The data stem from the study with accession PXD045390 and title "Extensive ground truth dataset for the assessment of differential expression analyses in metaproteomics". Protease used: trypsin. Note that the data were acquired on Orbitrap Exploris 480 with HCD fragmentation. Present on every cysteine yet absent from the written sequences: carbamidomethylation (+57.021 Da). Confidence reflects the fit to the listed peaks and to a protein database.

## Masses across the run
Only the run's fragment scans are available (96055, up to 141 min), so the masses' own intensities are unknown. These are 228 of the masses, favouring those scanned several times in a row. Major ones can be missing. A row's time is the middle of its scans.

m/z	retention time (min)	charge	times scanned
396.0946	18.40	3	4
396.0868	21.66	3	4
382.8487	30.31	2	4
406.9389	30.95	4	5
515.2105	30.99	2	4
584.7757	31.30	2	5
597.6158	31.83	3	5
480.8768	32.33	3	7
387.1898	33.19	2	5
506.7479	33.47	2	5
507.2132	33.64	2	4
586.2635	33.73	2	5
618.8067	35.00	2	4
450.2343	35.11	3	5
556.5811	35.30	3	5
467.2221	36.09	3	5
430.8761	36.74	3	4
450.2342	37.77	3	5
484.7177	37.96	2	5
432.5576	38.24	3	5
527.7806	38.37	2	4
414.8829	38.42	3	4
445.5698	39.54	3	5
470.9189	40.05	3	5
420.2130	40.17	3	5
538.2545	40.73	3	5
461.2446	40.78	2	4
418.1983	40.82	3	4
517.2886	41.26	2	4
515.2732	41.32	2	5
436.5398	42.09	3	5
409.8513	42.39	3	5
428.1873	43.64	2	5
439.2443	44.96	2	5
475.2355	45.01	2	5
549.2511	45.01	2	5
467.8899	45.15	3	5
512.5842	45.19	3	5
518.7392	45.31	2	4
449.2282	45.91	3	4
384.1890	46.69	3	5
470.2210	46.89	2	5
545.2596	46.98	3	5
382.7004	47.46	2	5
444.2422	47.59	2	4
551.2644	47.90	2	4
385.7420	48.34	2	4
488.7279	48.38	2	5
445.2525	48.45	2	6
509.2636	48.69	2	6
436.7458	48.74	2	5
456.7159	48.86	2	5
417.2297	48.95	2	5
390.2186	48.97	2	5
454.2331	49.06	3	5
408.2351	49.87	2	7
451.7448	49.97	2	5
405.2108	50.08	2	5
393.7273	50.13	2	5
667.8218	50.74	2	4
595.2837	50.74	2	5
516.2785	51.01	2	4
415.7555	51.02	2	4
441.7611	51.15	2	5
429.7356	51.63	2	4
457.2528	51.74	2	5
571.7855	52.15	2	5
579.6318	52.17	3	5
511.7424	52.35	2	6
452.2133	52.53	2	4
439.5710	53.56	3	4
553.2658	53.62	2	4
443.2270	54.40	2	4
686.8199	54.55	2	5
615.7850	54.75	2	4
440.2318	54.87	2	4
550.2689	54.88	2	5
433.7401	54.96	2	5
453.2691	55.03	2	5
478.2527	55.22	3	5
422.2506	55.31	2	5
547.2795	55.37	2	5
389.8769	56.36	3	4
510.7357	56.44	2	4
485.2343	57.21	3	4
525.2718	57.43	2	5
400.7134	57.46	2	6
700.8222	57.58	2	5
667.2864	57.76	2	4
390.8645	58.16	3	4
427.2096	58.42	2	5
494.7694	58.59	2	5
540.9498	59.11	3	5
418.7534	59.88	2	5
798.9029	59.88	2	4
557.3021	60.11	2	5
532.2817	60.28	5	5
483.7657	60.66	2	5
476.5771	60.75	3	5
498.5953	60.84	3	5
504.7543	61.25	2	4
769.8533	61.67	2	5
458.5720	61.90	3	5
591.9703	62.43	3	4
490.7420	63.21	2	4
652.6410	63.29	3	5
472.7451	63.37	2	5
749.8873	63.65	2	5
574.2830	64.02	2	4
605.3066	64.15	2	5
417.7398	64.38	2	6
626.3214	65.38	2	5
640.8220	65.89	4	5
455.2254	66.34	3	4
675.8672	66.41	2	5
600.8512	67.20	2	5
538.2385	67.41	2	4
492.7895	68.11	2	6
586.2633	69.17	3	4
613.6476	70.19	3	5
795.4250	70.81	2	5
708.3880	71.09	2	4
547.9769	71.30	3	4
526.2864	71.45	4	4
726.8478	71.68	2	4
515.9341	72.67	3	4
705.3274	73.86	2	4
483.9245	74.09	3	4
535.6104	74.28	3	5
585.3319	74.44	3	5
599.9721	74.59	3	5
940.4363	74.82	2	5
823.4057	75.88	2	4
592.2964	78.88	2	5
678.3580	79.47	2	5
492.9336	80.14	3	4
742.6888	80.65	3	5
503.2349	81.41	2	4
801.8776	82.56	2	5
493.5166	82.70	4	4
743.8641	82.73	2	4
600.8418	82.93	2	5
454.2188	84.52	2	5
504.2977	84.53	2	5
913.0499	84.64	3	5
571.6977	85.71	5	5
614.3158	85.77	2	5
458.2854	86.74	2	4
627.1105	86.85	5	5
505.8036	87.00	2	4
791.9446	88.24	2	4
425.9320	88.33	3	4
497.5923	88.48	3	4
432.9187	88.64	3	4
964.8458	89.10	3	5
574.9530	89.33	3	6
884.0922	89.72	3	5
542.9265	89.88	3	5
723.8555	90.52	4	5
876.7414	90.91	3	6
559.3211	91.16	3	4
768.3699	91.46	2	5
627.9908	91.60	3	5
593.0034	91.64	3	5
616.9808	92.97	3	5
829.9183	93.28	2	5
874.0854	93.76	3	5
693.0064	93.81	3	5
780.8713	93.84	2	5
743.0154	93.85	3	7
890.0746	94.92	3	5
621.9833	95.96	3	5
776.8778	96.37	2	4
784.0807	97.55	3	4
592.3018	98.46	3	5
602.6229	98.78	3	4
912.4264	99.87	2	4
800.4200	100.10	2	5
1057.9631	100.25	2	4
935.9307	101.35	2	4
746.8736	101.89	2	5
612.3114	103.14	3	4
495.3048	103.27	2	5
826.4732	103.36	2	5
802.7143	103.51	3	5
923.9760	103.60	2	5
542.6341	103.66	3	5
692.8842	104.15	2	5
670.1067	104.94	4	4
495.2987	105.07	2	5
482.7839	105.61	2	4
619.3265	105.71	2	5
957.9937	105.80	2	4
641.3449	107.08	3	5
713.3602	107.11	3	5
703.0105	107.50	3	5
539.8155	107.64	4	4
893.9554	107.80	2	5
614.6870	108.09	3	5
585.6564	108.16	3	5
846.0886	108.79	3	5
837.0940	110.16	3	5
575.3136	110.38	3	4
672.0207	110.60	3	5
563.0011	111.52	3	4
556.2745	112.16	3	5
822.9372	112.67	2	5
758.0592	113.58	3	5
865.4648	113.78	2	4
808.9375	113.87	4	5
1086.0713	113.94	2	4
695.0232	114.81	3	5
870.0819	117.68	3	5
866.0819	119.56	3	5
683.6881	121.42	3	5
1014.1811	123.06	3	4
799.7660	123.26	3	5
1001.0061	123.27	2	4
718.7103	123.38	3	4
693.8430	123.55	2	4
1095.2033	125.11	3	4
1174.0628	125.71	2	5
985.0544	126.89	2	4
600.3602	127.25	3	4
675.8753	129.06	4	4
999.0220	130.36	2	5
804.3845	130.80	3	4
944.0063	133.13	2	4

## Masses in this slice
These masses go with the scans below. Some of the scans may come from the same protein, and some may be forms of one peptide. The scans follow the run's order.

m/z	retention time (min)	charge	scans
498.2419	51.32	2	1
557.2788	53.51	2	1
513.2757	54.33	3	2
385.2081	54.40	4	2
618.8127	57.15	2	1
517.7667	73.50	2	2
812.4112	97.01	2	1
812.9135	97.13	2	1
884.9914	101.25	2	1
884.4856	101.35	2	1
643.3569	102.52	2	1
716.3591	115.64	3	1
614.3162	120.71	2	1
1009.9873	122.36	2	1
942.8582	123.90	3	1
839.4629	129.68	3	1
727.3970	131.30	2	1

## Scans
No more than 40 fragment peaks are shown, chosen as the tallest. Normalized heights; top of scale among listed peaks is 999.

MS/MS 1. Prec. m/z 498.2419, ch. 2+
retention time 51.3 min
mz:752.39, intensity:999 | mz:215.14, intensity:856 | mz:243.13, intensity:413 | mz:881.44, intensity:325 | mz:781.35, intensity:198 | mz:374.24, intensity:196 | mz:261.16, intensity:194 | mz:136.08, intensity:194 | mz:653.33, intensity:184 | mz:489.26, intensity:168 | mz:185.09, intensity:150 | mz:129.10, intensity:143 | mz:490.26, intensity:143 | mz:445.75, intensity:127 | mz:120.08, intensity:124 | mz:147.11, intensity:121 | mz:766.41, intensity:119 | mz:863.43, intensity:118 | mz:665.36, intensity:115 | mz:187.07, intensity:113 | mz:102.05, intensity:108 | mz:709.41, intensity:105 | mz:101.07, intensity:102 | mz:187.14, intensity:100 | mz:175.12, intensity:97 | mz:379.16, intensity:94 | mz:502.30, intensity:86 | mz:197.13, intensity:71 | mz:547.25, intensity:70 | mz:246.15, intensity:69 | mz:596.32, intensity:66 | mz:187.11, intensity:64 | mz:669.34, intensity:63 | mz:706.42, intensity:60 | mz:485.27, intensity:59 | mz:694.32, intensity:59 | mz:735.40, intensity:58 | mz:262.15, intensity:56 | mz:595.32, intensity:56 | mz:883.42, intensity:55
First choice: LTSFADDAR, 90%
Protein: YcjX family protein (RL2645, Q1MFZ0, Rhizobium johnstonii)
Peak annotations: imm(F) at 120.08; y1 at 175.12; a2 at 187.14; b2-H2O at 197.13; b2 at 215.14; y2 at 246.15; y5 at 547.25; y6 at 694.32; y7 at 781.35
Looks chimeric with: LESYQLGGK [z=2] - y1 at 147.11; b2 at 243.13; y3 at 261.16; y4 at 374.24; y5 at 502.30; y6 at 665.36; y7 at 752.39; y8 at 881.44

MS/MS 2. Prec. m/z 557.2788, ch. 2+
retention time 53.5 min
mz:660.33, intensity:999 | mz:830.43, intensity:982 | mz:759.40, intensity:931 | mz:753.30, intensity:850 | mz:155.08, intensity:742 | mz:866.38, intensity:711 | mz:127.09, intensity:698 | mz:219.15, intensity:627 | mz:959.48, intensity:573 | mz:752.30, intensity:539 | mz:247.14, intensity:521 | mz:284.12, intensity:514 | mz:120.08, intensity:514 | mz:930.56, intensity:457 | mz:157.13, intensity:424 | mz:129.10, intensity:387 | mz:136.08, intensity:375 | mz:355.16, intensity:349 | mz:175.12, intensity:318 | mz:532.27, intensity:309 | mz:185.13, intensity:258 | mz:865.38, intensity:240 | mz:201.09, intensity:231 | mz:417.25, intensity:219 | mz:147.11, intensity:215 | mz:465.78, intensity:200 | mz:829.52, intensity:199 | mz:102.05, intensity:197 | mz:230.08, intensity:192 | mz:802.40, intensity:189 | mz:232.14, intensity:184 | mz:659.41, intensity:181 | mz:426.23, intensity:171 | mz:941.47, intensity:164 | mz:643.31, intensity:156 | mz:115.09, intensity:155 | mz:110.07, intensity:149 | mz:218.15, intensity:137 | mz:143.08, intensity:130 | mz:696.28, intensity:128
First choice: GPEAVQDLER, 99%
Protein: YcjX family protein (RL2645, Q1MFZ0, Rhizobium johnstonii)
Peak annotations: imm(E) at 102.05; a2 at 127.09; b2 at 155.08; y1 at 175.12; int(EA) at 201.09; b3 at 284.12; b4 at 355.16; y3 at 417.25; y4 at 532.27; y5-NH3 at 643.31; y5 at 660.33; y6 at 759.40; y7 at 830.43; y8-H2O at 941.47; y8 at 959.48

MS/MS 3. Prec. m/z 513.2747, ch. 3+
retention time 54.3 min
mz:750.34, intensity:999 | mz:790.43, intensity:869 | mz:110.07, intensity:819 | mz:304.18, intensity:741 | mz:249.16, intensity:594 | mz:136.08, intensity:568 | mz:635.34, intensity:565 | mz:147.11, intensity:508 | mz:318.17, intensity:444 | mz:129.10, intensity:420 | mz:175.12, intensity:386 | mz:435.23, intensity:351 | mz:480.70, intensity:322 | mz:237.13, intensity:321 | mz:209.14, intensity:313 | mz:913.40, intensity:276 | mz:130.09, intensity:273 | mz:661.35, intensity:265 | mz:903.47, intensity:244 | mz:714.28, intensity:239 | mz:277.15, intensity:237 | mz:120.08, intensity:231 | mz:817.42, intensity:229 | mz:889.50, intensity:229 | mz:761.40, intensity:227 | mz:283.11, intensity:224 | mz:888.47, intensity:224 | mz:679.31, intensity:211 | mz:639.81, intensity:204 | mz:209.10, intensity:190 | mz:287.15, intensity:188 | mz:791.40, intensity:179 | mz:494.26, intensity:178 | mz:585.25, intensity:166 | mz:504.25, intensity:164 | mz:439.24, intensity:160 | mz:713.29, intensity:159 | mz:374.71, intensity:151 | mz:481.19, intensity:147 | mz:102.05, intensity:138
First choice: FRPPHLEETGGGIK, 90%
Protein: YcjX family protein (RL2645, Q1MFZ0, Rhizobium johnstonii)
Peak annotations: imm(E) at 102.05; imm(H) at 110.07; imm(F) at 120.08; y1-H2O at 129.10; y1-NH3 at 130.09; y1 at 147.11; b2-NH3 at 287.15; b2 at 304.18; b5^2+ at 318.17; b6^2+ at 374.71; b7^2+ at 439.24; b5 at 635.34; b12^2+ at 639.81; y7 at 661.35; y9 at 903.47

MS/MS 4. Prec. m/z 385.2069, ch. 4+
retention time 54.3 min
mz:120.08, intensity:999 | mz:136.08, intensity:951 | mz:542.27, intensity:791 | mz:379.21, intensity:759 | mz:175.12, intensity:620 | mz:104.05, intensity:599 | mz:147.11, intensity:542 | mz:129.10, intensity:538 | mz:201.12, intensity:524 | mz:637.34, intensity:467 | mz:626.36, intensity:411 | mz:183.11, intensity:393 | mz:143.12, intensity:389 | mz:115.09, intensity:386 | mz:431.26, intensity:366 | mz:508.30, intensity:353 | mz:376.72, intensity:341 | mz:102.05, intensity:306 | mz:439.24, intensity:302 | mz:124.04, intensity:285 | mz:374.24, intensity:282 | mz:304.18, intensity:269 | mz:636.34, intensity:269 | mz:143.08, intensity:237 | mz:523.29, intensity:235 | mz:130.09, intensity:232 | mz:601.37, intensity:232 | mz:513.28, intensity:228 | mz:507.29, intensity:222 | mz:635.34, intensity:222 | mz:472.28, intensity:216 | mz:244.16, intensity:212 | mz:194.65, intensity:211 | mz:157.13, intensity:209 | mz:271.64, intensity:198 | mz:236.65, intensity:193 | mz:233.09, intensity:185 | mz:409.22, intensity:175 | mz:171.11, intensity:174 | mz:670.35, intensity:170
Same neutral mass as scan 3, at another charge and at about the same time. Shared peaks include that scan's b2, b5, b7^2+ and y1.
First choice: FRPPHLEETGGGIK, 90%
Protein: YcjX family protein (RL2645, Q1MFZ0, Rhizobium johnstonii)
Peak annotations: imm(E) at 102.05; imm(F) at 120.08; y1-H2O at 129.10; y1-NH3 at 130.09; y1 at 147.11; b2 at 304.18; y4 at 374.24; y5 at 431.26; b7^2+ at 439.24; prec^3+ at 513.28; b5 at 635.34

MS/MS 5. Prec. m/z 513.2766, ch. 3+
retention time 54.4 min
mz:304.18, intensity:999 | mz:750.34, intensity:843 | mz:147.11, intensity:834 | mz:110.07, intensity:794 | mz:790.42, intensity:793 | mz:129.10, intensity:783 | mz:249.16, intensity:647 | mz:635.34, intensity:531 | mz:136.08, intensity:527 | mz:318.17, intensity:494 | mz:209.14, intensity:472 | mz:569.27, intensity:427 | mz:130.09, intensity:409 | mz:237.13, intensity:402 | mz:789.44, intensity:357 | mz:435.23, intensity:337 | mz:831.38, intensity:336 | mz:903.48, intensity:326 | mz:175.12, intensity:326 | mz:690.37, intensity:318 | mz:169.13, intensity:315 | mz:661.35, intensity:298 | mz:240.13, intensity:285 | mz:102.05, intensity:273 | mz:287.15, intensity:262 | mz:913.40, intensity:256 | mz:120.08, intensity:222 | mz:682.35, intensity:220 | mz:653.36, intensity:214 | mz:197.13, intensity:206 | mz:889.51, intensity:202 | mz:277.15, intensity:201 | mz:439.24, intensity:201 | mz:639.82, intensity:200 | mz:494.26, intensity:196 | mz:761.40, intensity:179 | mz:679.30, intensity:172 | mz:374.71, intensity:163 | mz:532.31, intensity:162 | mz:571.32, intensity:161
Same precursor as scan 3 and at about the same time. The peaks in common include that scan's b5, b5^2+, b6^2+, b7^2+, b12^2+, y1, y7 and y9.
First choice: FRPPHLEETGGGIK, 99%
Protein: YcjX family protein (RL2645, Q1MFZ0, Rhizobium johnstonii)
Peak annotations: imm(E) at 102.05; imm(H) at 110.07; imm(F) at 120.08; y1-H2O at 129.10; y1-NH3 at 130.09; y1 at 147.11; b2-NH3 at 287.15; b2 at 304.18; b5^2+ at 318.17; b6^2+ at 374.71; b7^2+ at 439.24; y6 at 532.31; b5 at 635.34; b12^2+ at 639.82; y7 at 661.35; y9 at 903.48

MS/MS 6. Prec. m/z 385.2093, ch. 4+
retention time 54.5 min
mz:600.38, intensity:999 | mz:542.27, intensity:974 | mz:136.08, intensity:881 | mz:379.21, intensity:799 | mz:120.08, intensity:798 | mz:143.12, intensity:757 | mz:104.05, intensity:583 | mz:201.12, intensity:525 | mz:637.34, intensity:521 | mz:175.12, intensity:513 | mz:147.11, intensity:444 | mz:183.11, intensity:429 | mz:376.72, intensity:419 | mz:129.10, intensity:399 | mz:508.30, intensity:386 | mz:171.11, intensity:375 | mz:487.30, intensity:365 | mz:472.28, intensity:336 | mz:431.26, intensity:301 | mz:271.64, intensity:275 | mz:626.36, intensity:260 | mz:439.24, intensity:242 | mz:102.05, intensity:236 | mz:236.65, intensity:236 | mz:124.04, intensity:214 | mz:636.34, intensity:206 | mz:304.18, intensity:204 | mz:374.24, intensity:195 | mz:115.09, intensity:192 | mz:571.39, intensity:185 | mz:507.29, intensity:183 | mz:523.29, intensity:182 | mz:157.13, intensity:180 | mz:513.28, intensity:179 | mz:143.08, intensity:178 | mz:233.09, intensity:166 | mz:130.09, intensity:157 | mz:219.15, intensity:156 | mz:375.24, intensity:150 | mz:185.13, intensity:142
The same neutral mass as scan 5, in a different charge state and at about the same time. Shared peaks include scan 5's b2, b7^2+ and y1.
First choice: FRPPHLEETGGGIK, 90%
Protein: YcjX family protein (RL2645, Q1MFZ0, Rhizobium johnstonii)
Peak annotations: imm(E) at 102.05; imm(F) at 120.08; y1-H2O at 129.10; y1-NH3 at 130.09; y1 at 147.11; b2 at 304.18; y4 at 374.24; y5 at 431.26; b7^2+ at 439.24; prec^3+ at 513.28

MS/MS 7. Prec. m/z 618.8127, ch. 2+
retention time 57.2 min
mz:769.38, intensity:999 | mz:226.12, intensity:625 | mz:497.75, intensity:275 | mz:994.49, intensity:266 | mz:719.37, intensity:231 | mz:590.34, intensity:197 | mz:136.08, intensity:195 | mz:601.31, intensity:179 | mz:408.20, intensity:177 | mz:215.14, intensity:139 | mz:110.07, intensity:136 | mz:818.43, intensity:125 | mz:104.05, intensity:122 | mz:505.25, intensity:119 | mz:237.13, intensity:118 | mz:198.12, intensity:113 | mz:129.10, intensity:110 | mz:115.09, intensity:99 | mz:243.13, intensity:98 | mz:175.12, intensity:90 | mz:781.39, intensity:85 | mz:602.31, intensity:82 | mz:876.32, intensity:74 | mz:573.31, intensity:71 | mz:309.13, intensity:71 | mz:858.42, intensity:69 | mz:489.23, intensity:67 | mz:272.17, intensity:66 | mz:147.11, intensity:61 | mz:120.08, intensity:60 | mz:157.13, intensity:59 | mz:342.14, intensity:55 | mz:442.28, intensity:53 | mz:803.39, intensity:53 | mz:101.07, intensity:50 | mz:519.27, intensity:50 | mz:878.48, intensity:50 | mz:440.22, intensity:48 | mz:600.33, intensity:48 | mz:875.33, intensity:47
First choice: LEPQPDDAVPR, 99%
Protein: YcjX family protein (RL2645, Q1MFZ0, Rhizobium johnstonii)
Peak annotations: imm(Q) at 101.07; y1 at 175.12; a2 at 215.14; b2 at 243.13; y2 at 272.17; y8-H2O^2+ at 440.22; y4 at 442.28; y9-NH3^2+ at 489.23; y9^2+ at 497.75; y7 at 769.38; y9 at 994.49

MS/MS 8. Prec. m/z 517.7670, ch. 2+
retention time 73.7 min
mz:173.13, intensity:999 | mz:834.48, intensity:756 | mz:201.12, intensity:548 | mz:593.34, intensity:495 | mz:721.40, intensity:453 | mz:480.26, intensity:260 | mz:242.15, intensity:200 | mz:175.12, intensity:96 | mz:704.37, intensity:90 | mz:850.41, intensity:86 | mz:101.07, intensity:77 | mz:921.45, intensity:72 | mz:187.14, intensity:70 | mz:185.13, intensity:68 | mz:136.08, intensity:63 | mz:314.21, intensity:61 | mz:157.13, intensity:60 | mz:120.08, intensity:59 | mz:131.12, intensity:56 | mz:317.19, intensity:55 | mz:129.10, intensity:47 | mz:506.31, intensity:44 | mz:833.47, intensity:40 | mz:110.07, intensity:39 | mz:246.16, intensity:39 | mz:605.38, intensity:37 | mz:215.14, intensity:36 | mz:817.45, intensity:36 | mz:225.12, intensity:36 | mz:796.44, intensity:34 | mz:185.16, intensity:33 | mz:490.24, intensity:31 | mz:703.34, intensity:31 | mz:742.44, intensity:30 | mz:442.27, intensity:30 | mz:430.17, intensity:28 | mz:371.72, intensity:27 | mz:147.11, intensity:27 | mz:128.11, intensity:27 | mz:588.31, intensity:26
First choice: IAFDNLADR, 90%
Protein: YcjX family protein (RL2645, Q1MFZ0, Rhizobium johnstonii)
Peak annotations: imm(F) at 120.08; a2 at 157.13; y1 at 175.12; b2 at 185.13; y5 at 588.31; y6 at 703.34; y7 at 850.41; y8 at 921.45
Looks chimeric with: TVLQLYAAR [z=2] - b2 at 201.12; y2 at 246.16; b3 at 314.21; y3 at 317.19; b4 at 442.27; y4 at 480.26; y5 at 593.34; y6 at 721.40; y7 at 834.48

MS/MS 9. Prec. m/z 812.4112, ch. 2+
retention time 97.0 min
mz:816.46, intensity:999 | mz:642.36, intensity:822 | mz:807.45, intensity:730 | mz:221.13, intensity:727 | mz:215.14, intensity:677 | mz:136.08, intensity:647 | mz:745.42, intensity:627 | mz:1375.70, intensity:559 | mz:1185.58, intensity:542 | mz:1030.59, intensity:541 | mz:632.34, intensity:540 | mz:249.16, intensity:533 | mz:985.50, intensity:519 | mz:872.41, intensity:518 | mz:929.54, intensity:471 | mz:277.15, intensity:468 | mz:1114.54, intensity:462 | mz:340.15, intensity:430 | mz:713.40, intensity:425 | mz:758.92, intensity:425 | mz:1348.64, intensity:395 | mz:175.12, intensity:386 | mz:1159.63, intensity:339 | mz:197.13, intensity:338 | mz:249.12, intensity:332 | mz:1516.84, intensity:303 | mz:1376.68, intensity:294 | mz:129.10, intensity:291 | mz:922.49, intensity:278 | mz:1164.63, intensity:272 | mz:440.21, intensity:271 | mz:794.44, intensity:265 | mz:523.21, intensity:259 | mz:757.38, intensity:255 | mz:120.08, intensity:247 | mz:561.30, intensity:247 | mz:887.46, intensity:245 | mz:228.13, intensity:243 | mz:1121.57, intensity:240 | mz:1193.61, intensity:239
First choice: TFSEETLALAETGVR, 50%; alternatively TFSEETIALAETGVR, 50%
Leucine and isoleucine cannot be told apart here.
Protein: YcjX family protein (RL2645, Q1MFZ0, Rhizobium johnstonii)
Peak annotations for the leading candidate: imm(F) at 120.08; y1 at 175.12; a2 at 221.13; b2 at 249.12; y5 at 561.30; y6 at 632.34; y7 at 745.42; y8 at 816.46; y9 at 929.54; y10 at 1030.59; y11 at 1159.63; y13 at 1375.70
Looks chimeric with: LYYAELDDPAEIGR [z=2] - b2 at 277.15; y6 at 642.36; y7 at 757.38; y8 at 872.41; y9 at 985.50; y10 at 1114.54; y11 at 1185.58; y12 at 1348.64

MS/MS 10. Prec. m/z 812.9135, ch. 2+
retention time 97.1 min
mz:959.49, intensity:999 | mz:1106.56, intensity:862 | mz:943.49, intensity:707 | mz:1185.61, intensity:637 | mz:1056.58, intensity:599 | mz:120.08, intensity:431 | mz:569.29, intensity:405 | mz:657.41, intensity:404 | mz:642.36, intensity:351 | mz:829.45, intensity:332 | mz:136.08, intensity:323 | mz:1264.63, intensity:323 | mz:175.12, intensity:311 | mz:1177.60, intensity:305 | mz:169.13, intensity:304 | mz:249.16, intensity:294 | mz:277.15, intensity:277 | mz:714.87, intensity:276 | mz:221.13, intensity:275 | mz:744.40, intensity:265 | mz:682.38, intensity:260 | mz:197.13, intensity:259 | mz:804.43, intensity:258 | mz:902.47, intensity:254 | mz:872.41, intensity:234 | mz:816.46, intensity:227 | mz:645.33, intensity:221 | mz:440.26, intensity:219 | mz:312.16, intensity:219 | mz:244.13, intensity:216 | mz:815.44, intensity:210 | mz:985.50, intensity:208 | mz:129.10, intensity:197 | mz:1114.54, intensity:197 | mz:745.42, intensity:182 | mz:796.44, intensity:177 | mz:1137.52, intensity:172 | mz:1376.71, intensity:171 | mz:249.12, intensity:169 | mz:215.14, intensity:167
First choice: TFSEETLALAETGVR selected as M+1, 25%; alternatively TFSEETIALAETGVR selected as M+1, 25%; alternatively QVPDEGHRIM(ox)SAIR, 15%
Protein: YcjX family protein (RL2645, Q1MFZ0, Rhizobium johnstonii), if the peptide is right
Peak annotations for the leading candidate: imm(F) at 120.08; y1 at 175.12; a2 at 221.13; b2 at 249.12; y7 at 745.42; y8 at 816.46

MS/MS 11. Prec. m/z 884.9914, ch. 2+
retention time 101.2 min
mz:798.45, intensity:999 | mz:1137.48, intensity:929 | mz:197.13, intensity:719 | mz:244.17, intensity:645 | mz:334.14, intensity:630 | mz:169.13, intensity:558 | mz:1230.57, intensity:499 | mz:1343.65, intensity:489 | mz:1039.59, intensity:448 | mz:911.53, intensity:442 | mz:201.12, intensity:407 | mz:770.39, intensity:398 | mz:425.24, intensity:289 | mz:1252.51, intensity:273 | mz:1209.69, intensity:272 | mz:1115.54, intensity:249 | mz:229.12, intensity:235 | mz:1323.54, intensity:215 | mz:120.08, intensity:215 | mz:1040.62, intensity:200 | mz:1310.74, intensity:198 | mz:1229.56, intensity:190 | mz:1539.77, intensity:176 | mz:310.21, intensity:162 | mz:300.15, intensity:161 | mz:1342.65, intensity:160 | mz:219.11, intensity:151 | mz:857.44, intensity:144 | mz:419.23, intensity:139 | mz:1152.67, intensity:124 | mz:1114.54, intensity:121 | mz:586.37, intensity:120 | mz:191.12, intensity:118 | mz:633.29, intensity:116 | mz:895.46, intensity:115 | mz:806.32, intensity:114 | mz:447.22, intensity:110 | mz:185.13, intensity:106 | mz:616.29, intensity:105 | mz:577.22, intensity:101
First choice: IASGETGLQLPDVNVVR selected as M+1, 99%
Protein: YcjX family protein (RL2645, Q1MFZ0, Rhizobium johnstonii)
Peak annotations: b2 at 185.13; a3 at 244.17; int(LPDV) at 425.24; y5 at 586.37; b7 at 616.29; y7 at 798.45; b9 at 857.44; y8 at 911.53; y9 at 1039.59; y10 at 1152.67; y11 at 1209.69; y12 at 1310.74

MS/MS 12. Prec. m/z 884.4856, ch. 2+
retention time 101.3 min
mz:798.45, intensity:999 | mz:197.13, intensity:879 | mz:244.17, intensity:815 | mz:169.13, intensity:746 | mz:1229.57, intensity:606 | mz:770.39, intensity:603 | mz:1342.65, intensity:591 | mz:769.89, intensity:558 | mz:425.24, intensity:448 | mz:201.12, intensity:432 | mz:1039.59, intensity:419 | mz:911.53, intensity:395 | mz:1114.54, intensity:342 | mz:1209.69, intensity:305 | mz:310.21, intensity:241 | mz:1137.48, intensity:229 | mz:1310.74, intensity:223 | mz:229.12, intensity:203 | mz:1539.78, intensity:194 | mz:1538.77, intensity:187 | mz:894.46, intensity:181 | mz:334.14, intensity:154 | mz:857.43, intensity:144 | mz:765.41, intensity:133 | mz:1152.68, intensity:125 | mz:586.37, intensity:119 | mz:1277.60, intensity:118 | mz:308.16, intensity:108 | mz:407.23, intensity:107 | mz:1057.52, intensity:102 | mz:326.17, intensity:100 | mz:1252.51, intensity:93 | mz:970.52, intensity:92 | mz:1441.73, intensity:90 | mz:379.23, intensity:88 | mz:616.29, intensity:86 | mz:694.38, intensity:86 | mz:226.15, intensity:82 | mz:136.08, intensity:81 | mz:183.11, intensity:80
First choice: IASGETGLQLPDVNVVR, 90%
Protein: YcjX family protein (RL2645, Q1MFZ0, Rhizobium johnstonii)
Peak annotations: a3 at 244.17; y5 at 586.37; b7 at 616.29; y7 at 798.45; b9 at 857.43; y8 at 911.53; b10 at 970.52; y9 at 1039.59; y10 at 1152.68; y11 at 1209.69; y12 at 1310.74
Looks chimeric with: EVPVIDGYEASYSIPK [z=2] - b2 at 229.12; b3 at 326.17; b4 at 425.24; y6 at 694.38; y7 at 765.41; y8 at 894.46; y9 at 1057.52; y10 at 1114.54; y11 at 1229.57; y12 at 1342.65; y13 at 1441.73; y14 at 1538.77

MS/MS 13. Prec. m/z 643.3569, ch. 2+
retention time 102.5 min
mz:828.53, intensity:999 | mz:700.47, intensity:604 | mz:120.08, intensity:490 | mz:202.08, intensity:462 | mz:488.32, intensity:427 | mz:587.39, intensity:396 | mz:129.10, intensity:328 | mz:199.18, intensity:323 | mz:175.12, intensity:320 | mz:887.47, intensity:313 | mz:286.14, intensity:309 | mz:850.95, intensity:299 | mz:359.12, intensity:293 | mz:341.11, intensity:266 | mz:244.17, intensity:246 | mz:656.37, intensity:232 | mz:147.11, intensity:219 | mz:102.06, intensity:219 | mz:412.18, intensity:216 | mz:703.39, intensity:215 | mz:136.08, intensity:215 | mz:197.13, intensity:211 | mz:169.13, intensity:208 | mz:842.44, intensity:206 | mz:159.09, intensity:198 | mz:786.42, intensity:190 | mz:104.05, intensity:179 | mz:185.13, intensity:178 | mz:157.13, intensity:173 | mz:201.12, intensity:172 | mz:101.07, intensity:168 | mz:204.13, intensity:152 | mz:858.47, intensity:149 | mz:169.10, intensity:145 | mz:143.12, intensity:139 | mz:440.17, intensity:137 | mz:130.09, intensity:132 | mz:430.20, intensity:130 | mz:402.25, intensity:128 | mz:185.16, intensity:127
First choice: EDNVQLVSLLR, 99%
Protein: Ferritin-family protein (RL0342, Q1MMH0, Rhizobium johnstonii)
Peak annotations: imm(Q) at 101.07; a1 at 102.06; y1 at 175.12; b3-H2O at 341.11; b3 at 359.12; b4-H2O at 440.17; y4 at 488.32; y5 at 587.39; y6 at 700.47; y7 at 828.53

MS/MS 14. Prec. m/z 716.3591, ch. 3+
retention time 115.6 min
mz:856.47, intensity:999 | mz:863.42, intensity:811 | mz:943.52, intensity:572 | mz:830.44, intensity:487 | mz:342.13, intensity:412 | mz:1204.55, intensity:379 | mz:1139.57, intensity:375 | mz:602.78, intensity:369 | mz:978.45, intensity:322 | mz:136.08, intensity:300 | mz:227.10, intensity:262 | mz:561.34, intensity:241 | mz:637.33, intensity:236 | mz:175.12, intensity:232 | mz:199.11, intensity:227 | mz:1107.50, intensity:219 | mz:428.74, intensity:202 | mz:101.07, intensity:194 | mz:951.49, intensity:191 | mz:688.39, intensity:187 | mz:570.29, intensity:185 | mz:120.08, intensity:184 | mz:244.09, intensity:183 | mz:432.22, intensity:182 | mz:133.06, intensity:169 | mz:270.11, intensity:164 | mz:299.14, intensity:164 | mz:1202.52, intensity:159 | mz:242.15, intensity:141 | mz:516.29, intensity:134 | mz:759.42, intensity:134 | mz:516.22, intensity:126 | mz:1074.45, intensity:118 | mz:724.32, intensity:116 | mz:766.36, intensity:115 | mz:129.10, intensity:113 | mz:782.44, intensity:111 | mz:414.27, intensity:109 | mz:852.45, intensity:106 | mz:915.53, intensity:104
First choice: KTAIFPGDLPEDPESLFDR, 99%
Protein: YcjX family protein (RL2645, Q1MFZ0, Rhizobium johnstonii)
Peak annotations: imm(F) at 120.08; y1 at 175.12; int(PE-CO) at 199.11; int(PE) at 227.10; int(PGD) at 270.11; int(PED) at 342.13; b4 at 414.27; y7^2+ at 432.22; b5 at 561.34; y10^2+ at 602.78; y5 at 637.33; b8 at 830.44; y7 at 863.42; a9 at 915.53; b9 at 943.52; y8 at 978.45; y9 at 1107.50; y10 at 1204.55

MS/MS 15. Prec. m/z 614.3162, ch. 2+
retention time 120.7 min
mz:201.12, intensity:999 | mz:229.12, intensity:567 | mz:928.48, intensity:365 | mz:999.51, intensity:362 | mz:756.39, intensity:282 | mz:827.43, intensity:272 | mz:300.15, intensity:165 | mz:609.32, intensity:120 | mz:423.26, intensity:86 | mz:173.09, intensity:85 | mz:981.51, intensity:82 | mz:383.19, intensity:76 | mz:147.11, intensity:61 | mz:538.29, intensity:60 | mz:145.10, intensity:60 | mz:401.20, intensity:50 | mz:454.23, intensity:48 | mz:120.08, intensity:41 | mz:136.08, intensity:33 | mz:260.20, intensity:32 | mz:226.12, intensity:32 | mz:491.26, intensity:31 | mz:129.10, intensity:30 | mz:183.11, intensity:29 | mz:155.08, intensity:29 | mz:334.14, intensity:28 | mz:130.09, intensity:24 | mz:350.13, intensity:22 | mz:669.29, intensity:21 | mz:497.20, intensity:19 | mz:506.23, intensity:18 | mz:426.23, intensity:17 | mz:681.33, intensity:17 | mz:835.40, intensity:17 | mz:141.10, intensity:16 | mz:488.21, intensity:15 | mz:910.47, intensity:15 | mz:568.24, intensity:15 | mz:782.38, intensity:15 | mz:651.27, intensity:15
First choice: DLATAFADYLK, 50%; alternatively DIATAFADYLK, 50%
Leucine and isoleucine cannot be told apart here.
Protein: YcjX family protein (RL2645, Q1MFZ0, Rhizobium johnstonii)
Peak annotations for the leading candidate: imm(F) at 120.08; y1-H2O at 129.10; y1-NH3 at 130.09; imm(Y) at 136.08; int(AT-CO) at 145.10; y1 at 147.11; int(AT-H2O) at 155.08; int(AT) at 173.09; a2 at 201.12; b2 at 229.12; y2 at 260.20; b3 at 300.15; int(FAD) at 334.14; int(ADY) at 350.13; b4-H2O at 383.19; b4 at 401.20; y3 at 423.26; b5-H2O at 454.23; y9-H2O^2+ at 491.26; int(FADY) at 497.20; y4 at 538.29; y5 at 609.32; y6 at 756.39; y7 at 827.43; y8-H2O at 910.47; y8 at 928.48; y9-H2O at 981.51; y9 at 999.51

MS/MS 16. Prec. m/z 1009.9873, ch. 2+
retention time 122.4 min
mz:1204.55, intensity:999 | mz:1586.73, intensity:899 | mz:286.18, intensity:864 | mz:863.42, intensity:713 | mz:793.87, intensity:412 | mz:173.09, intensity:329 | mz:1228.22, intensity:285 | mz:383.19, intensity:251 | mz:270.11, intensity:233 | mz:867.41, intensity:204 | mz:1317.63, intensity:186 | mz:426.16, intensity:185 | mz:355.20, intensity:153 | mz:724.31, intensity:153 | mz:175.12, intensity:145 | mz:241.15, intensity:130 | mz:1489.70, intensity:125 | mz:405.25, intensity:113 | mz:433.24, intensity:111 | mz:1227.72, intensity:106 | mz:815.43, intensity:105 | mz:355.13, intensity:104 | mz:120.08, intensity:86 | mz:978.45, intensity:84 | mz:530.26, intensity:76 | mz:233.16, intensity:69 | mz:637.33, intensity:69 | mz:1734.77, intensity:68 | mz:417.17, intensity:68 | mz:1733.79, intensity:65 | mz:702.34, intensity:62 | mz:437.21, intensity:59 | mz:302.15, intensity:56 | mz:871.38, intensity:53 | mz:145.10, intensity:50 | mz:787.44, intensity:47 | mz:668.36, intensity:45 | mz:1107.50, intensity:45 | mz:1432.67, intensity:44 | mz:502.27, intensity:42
Relative to scan 14, the neutral mass is about 128.10 Da lighter. The peaks in common include scan 14's y1, y5, y7, y8, y9 and y10. Moved by the same mass: that scan's b4 to 286.18 (b3 here), b5 to 433.24 (b4 here), b8 to 702.34 (b7 here), b9 to 815.43 (b8 here).
First choice: TAIFPGDLPEDPESLFDR, 99%
Protein: YcjX family protein (RL2645, Q1MFZ0, Rhizobium johnstonii)
Peak annotations: imm(F) at 120.08; a2 at 145.10; b2 at 173.09; y1 at 175.12; int(PGD) at 270.11; b3 at 286.18; int(FPG) at 302.15; int(PGDL) at 383.19; a4 at 405.25; int(FPGD) at 417.17; b4 at 433.24; y3 at 437.21; y5 at 637.33; b7 at 702.34; a8 at 787.44; y14^2+ at 793.87; b8 at 815.43; y7 at 863.42; y15^2+ at 867.41; y8 at 978.45; y9 at 1107.50; y10 at 1204.55; y11 at 1317.63; y12 at 1432.67; y14 at 1586.73; y15 at 1733.79

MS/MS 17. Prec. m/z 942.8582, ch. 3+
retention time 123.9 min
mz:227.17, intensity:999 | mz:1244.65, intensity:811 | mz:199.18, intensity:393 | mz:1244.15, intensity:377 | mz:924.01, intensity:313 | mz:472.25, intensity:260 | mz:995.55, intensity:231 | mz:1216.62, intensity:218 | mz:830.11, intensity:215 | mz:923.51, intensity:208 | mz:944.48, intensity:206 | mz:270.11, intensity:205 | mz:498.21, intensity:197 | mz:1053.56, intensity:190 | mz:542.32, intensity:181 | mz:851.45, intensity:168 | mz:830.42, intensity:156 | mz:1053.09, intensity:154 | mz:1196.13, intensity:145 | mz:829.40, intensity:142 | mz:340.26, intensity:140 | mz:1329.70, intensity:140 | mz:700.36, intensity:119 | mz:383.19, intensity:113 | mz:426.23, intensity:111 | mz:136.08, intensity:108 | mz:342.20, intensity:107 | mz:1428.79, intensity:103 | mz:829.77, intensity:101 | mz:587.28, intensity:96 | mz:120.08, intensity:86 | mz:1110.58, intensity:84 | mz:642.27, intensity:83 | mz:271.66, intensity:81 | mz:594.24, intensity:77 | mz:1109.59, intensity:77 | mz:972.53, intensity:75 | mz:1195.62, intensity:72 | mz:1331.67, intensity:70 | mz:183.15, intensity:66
First choice: LLLPGDLDGSPALTFAPLALPPDGRPGR, 90%
Protein: YcjX family protein (RL2645, Q1MFZ0, Rhizobium johnstonii)
Peak annotations: imm(F) at 120.08; a2 at 199.18; b2 at 227.17; int(PGD) at 270.11; y5^2+ at 271.66; b3 at 340.26; int(LPGD) at 383.19; y8^2+ at 426.23; y5 at 542.32; y8 at 851.45; y18^2+ at 923.51; y18^2+ iso1 at 924.01; y20^2+ at 995.55; y22^2+ at 1109.59; y24^2+ at 1195.62; y24^2+ iso1 at 1196.13; y25^2+ at 1244.15; y25^2+ iso1 at 1244.65

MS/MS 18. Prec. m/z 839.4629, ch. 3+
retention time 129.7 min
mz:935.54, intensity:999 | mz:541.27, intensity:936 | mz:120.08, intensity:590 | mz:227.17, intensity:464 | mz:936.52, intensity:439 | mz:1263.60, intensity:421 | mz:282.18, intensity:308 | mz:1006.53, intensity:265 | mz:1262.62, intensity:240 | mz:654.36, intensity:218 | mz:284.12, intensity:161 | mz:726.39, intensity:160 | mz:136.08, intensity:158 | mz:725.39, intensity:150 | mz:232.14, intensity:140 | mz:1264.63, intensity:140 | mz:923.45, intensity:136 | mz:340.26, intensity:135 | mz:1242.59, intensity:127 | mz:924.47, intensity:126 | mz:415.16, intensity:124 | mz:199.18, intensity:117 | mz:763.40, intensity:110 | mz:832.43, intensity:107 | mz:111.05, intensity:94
Compared with scan 17, this peptide measures about 310.19 Da lighter. Recurring here: scan 17's b2 and b3. Shifted by that mass: scan 17's y5 to 232.14 (y2 here), y8 to 541.27 (y5 here).
First choice: LLLPGDLDGSPALTFAPLALPPDGR, 90%
Protein: YcjX family protein (RL2645, Q1MFZ0, Rhizobium johnstonii)
Peak annotations: imm(F) at 120.08; a2 at 199.18; b2 at 227.17; y2 at 232.14; int(PAL) at 282.18; b3 at 340.26; y5 at 541.27; y6 at 654.36; y7 at 725.39; y9 at 935.54

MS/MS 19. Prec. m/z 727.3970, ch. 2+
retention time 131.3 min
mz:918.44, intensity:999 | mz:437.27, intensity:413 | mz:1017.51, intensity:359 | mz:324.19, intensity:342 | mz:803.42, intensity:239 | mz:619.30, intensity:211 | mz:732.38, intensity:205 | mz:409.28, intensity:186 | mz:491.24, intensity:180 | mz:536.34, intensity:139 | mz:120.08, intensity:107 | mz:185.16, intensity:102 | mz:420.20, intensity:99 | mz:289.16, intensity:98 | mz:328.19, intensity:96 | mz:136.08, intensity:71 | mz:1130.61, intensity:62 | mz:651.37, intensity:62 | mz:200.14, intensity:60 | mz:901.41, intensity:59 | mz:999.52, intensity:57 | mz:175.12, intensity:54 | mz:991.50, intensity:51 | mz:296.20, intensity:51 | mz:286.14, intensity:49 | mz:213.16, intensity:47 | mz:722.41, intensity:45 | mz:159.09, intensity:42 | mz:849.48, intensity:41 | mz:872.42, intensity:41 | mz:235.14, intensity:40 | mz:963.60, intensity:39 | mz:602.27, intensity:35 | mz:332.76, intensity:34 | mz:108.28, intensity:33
First choice: (pyro)-QIVLVDALQAMNR, 99%
Protein: YcjX family protein (RL2645, Q1MFZ0, Rhizobium johnstonii)
Peak annotations: y1 at 175.12; int(IV-CO) at 185.16; int(IV) at 213.16; int(VDA) at 286.14; y2 at 289.16; a3 at 296.20; b3 at 324.19; int(LVD) at 328.19; a4 at 409.28; y3 at 420.20; b4 at 437.27; y4 at 491.24; b5 at 536.34; y5-NH3 at 602.27; y5 at 619.30; b6 at 651.37; b7 at 722.41; y6 at 732.38; y7 at 803.42; y8-NH3 at 901.41; y8 at 918.44; y9 at 1017.51; y10 at 1130.61

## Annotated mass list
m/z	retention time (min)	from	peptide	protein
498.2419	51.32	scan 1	LTSFADDAR	YcjX family protein (Q1MFZ0)
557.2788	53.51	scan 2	GPEAVQDLER	YcjX family protein (Q1MFZ0)
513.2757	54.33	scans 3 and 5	FRPPHLEETGGGIK	YcjX family protein (Q1MFZ0)
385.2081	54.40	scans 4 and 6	FRPPHLEETGGGIK	YcjX family protein (Q1MFZ0)
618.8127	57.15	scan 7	LEPQPDDAVPR	YcjX family protein (Q1MFZ0)
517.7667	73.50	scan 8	IAFDNLADR	YcjX family protein (Q1MFZ0)
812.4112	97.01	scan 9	TFSEETLALAETGVR (I or L uncertain)	YcjX family protein (Q1MFZ0)
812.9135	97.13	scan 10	TFSEETLALAETGVR selected as M+1 (only a guess)	YcjX family protein (Q1MFZ0), if the peptide is right
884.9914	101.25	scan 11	IASGETGLQLPDVNVVR selected as M+1	YcjX family protein (Q1MFZ0)
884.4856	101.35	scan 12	IASGETGLQLPDVNVVR	YcjX family protein (Q1MFZ0)
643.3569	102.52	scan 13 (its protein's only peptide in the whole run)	EDNVQLVSLLR	Ferritin-family protein (Q1MMH0) (rests on one peptide)
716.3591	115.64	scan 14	KTAIFPGDLPEDPESLFDR	YcjX family protein (Q1MFZ0)
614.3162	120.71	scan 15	DLATAFADYLK (I or L uncertain)	YcjX family protein (Q1MFZ0)
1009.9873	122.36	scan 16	TAIFPGDLPEDPESLFDR	YcjX family protein (Q1MFZ0)
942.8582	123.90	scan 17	LLLPGDLDGSPALTFAPLALPPDGRPGR	YcjX family protein (Q1MFZ0)
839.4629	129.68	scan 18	LLLPGDLDGSPALTFAPLALPPDGR	YcjX family protein (Q1MFZ0)
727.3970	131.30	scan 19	(pyro)-QIVLVDALQAMNR	YcjX family protein (Q1MFZ0)

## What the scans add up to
- Scans 1, 2, 3, 4, 5, 6, 7, 8, 9, 11, 12, 14, 15, 16, 17, 18 and 19: 13 peptides of YcjX family protein (RL2645, Q1MFZ0, Rhizobium johnstonii). These scans cover residues 5-22, 76-86, 157-171, 198-208, 225-252, 285-307 and 421-470 of its 491 residues. Scan 10 may belong here too.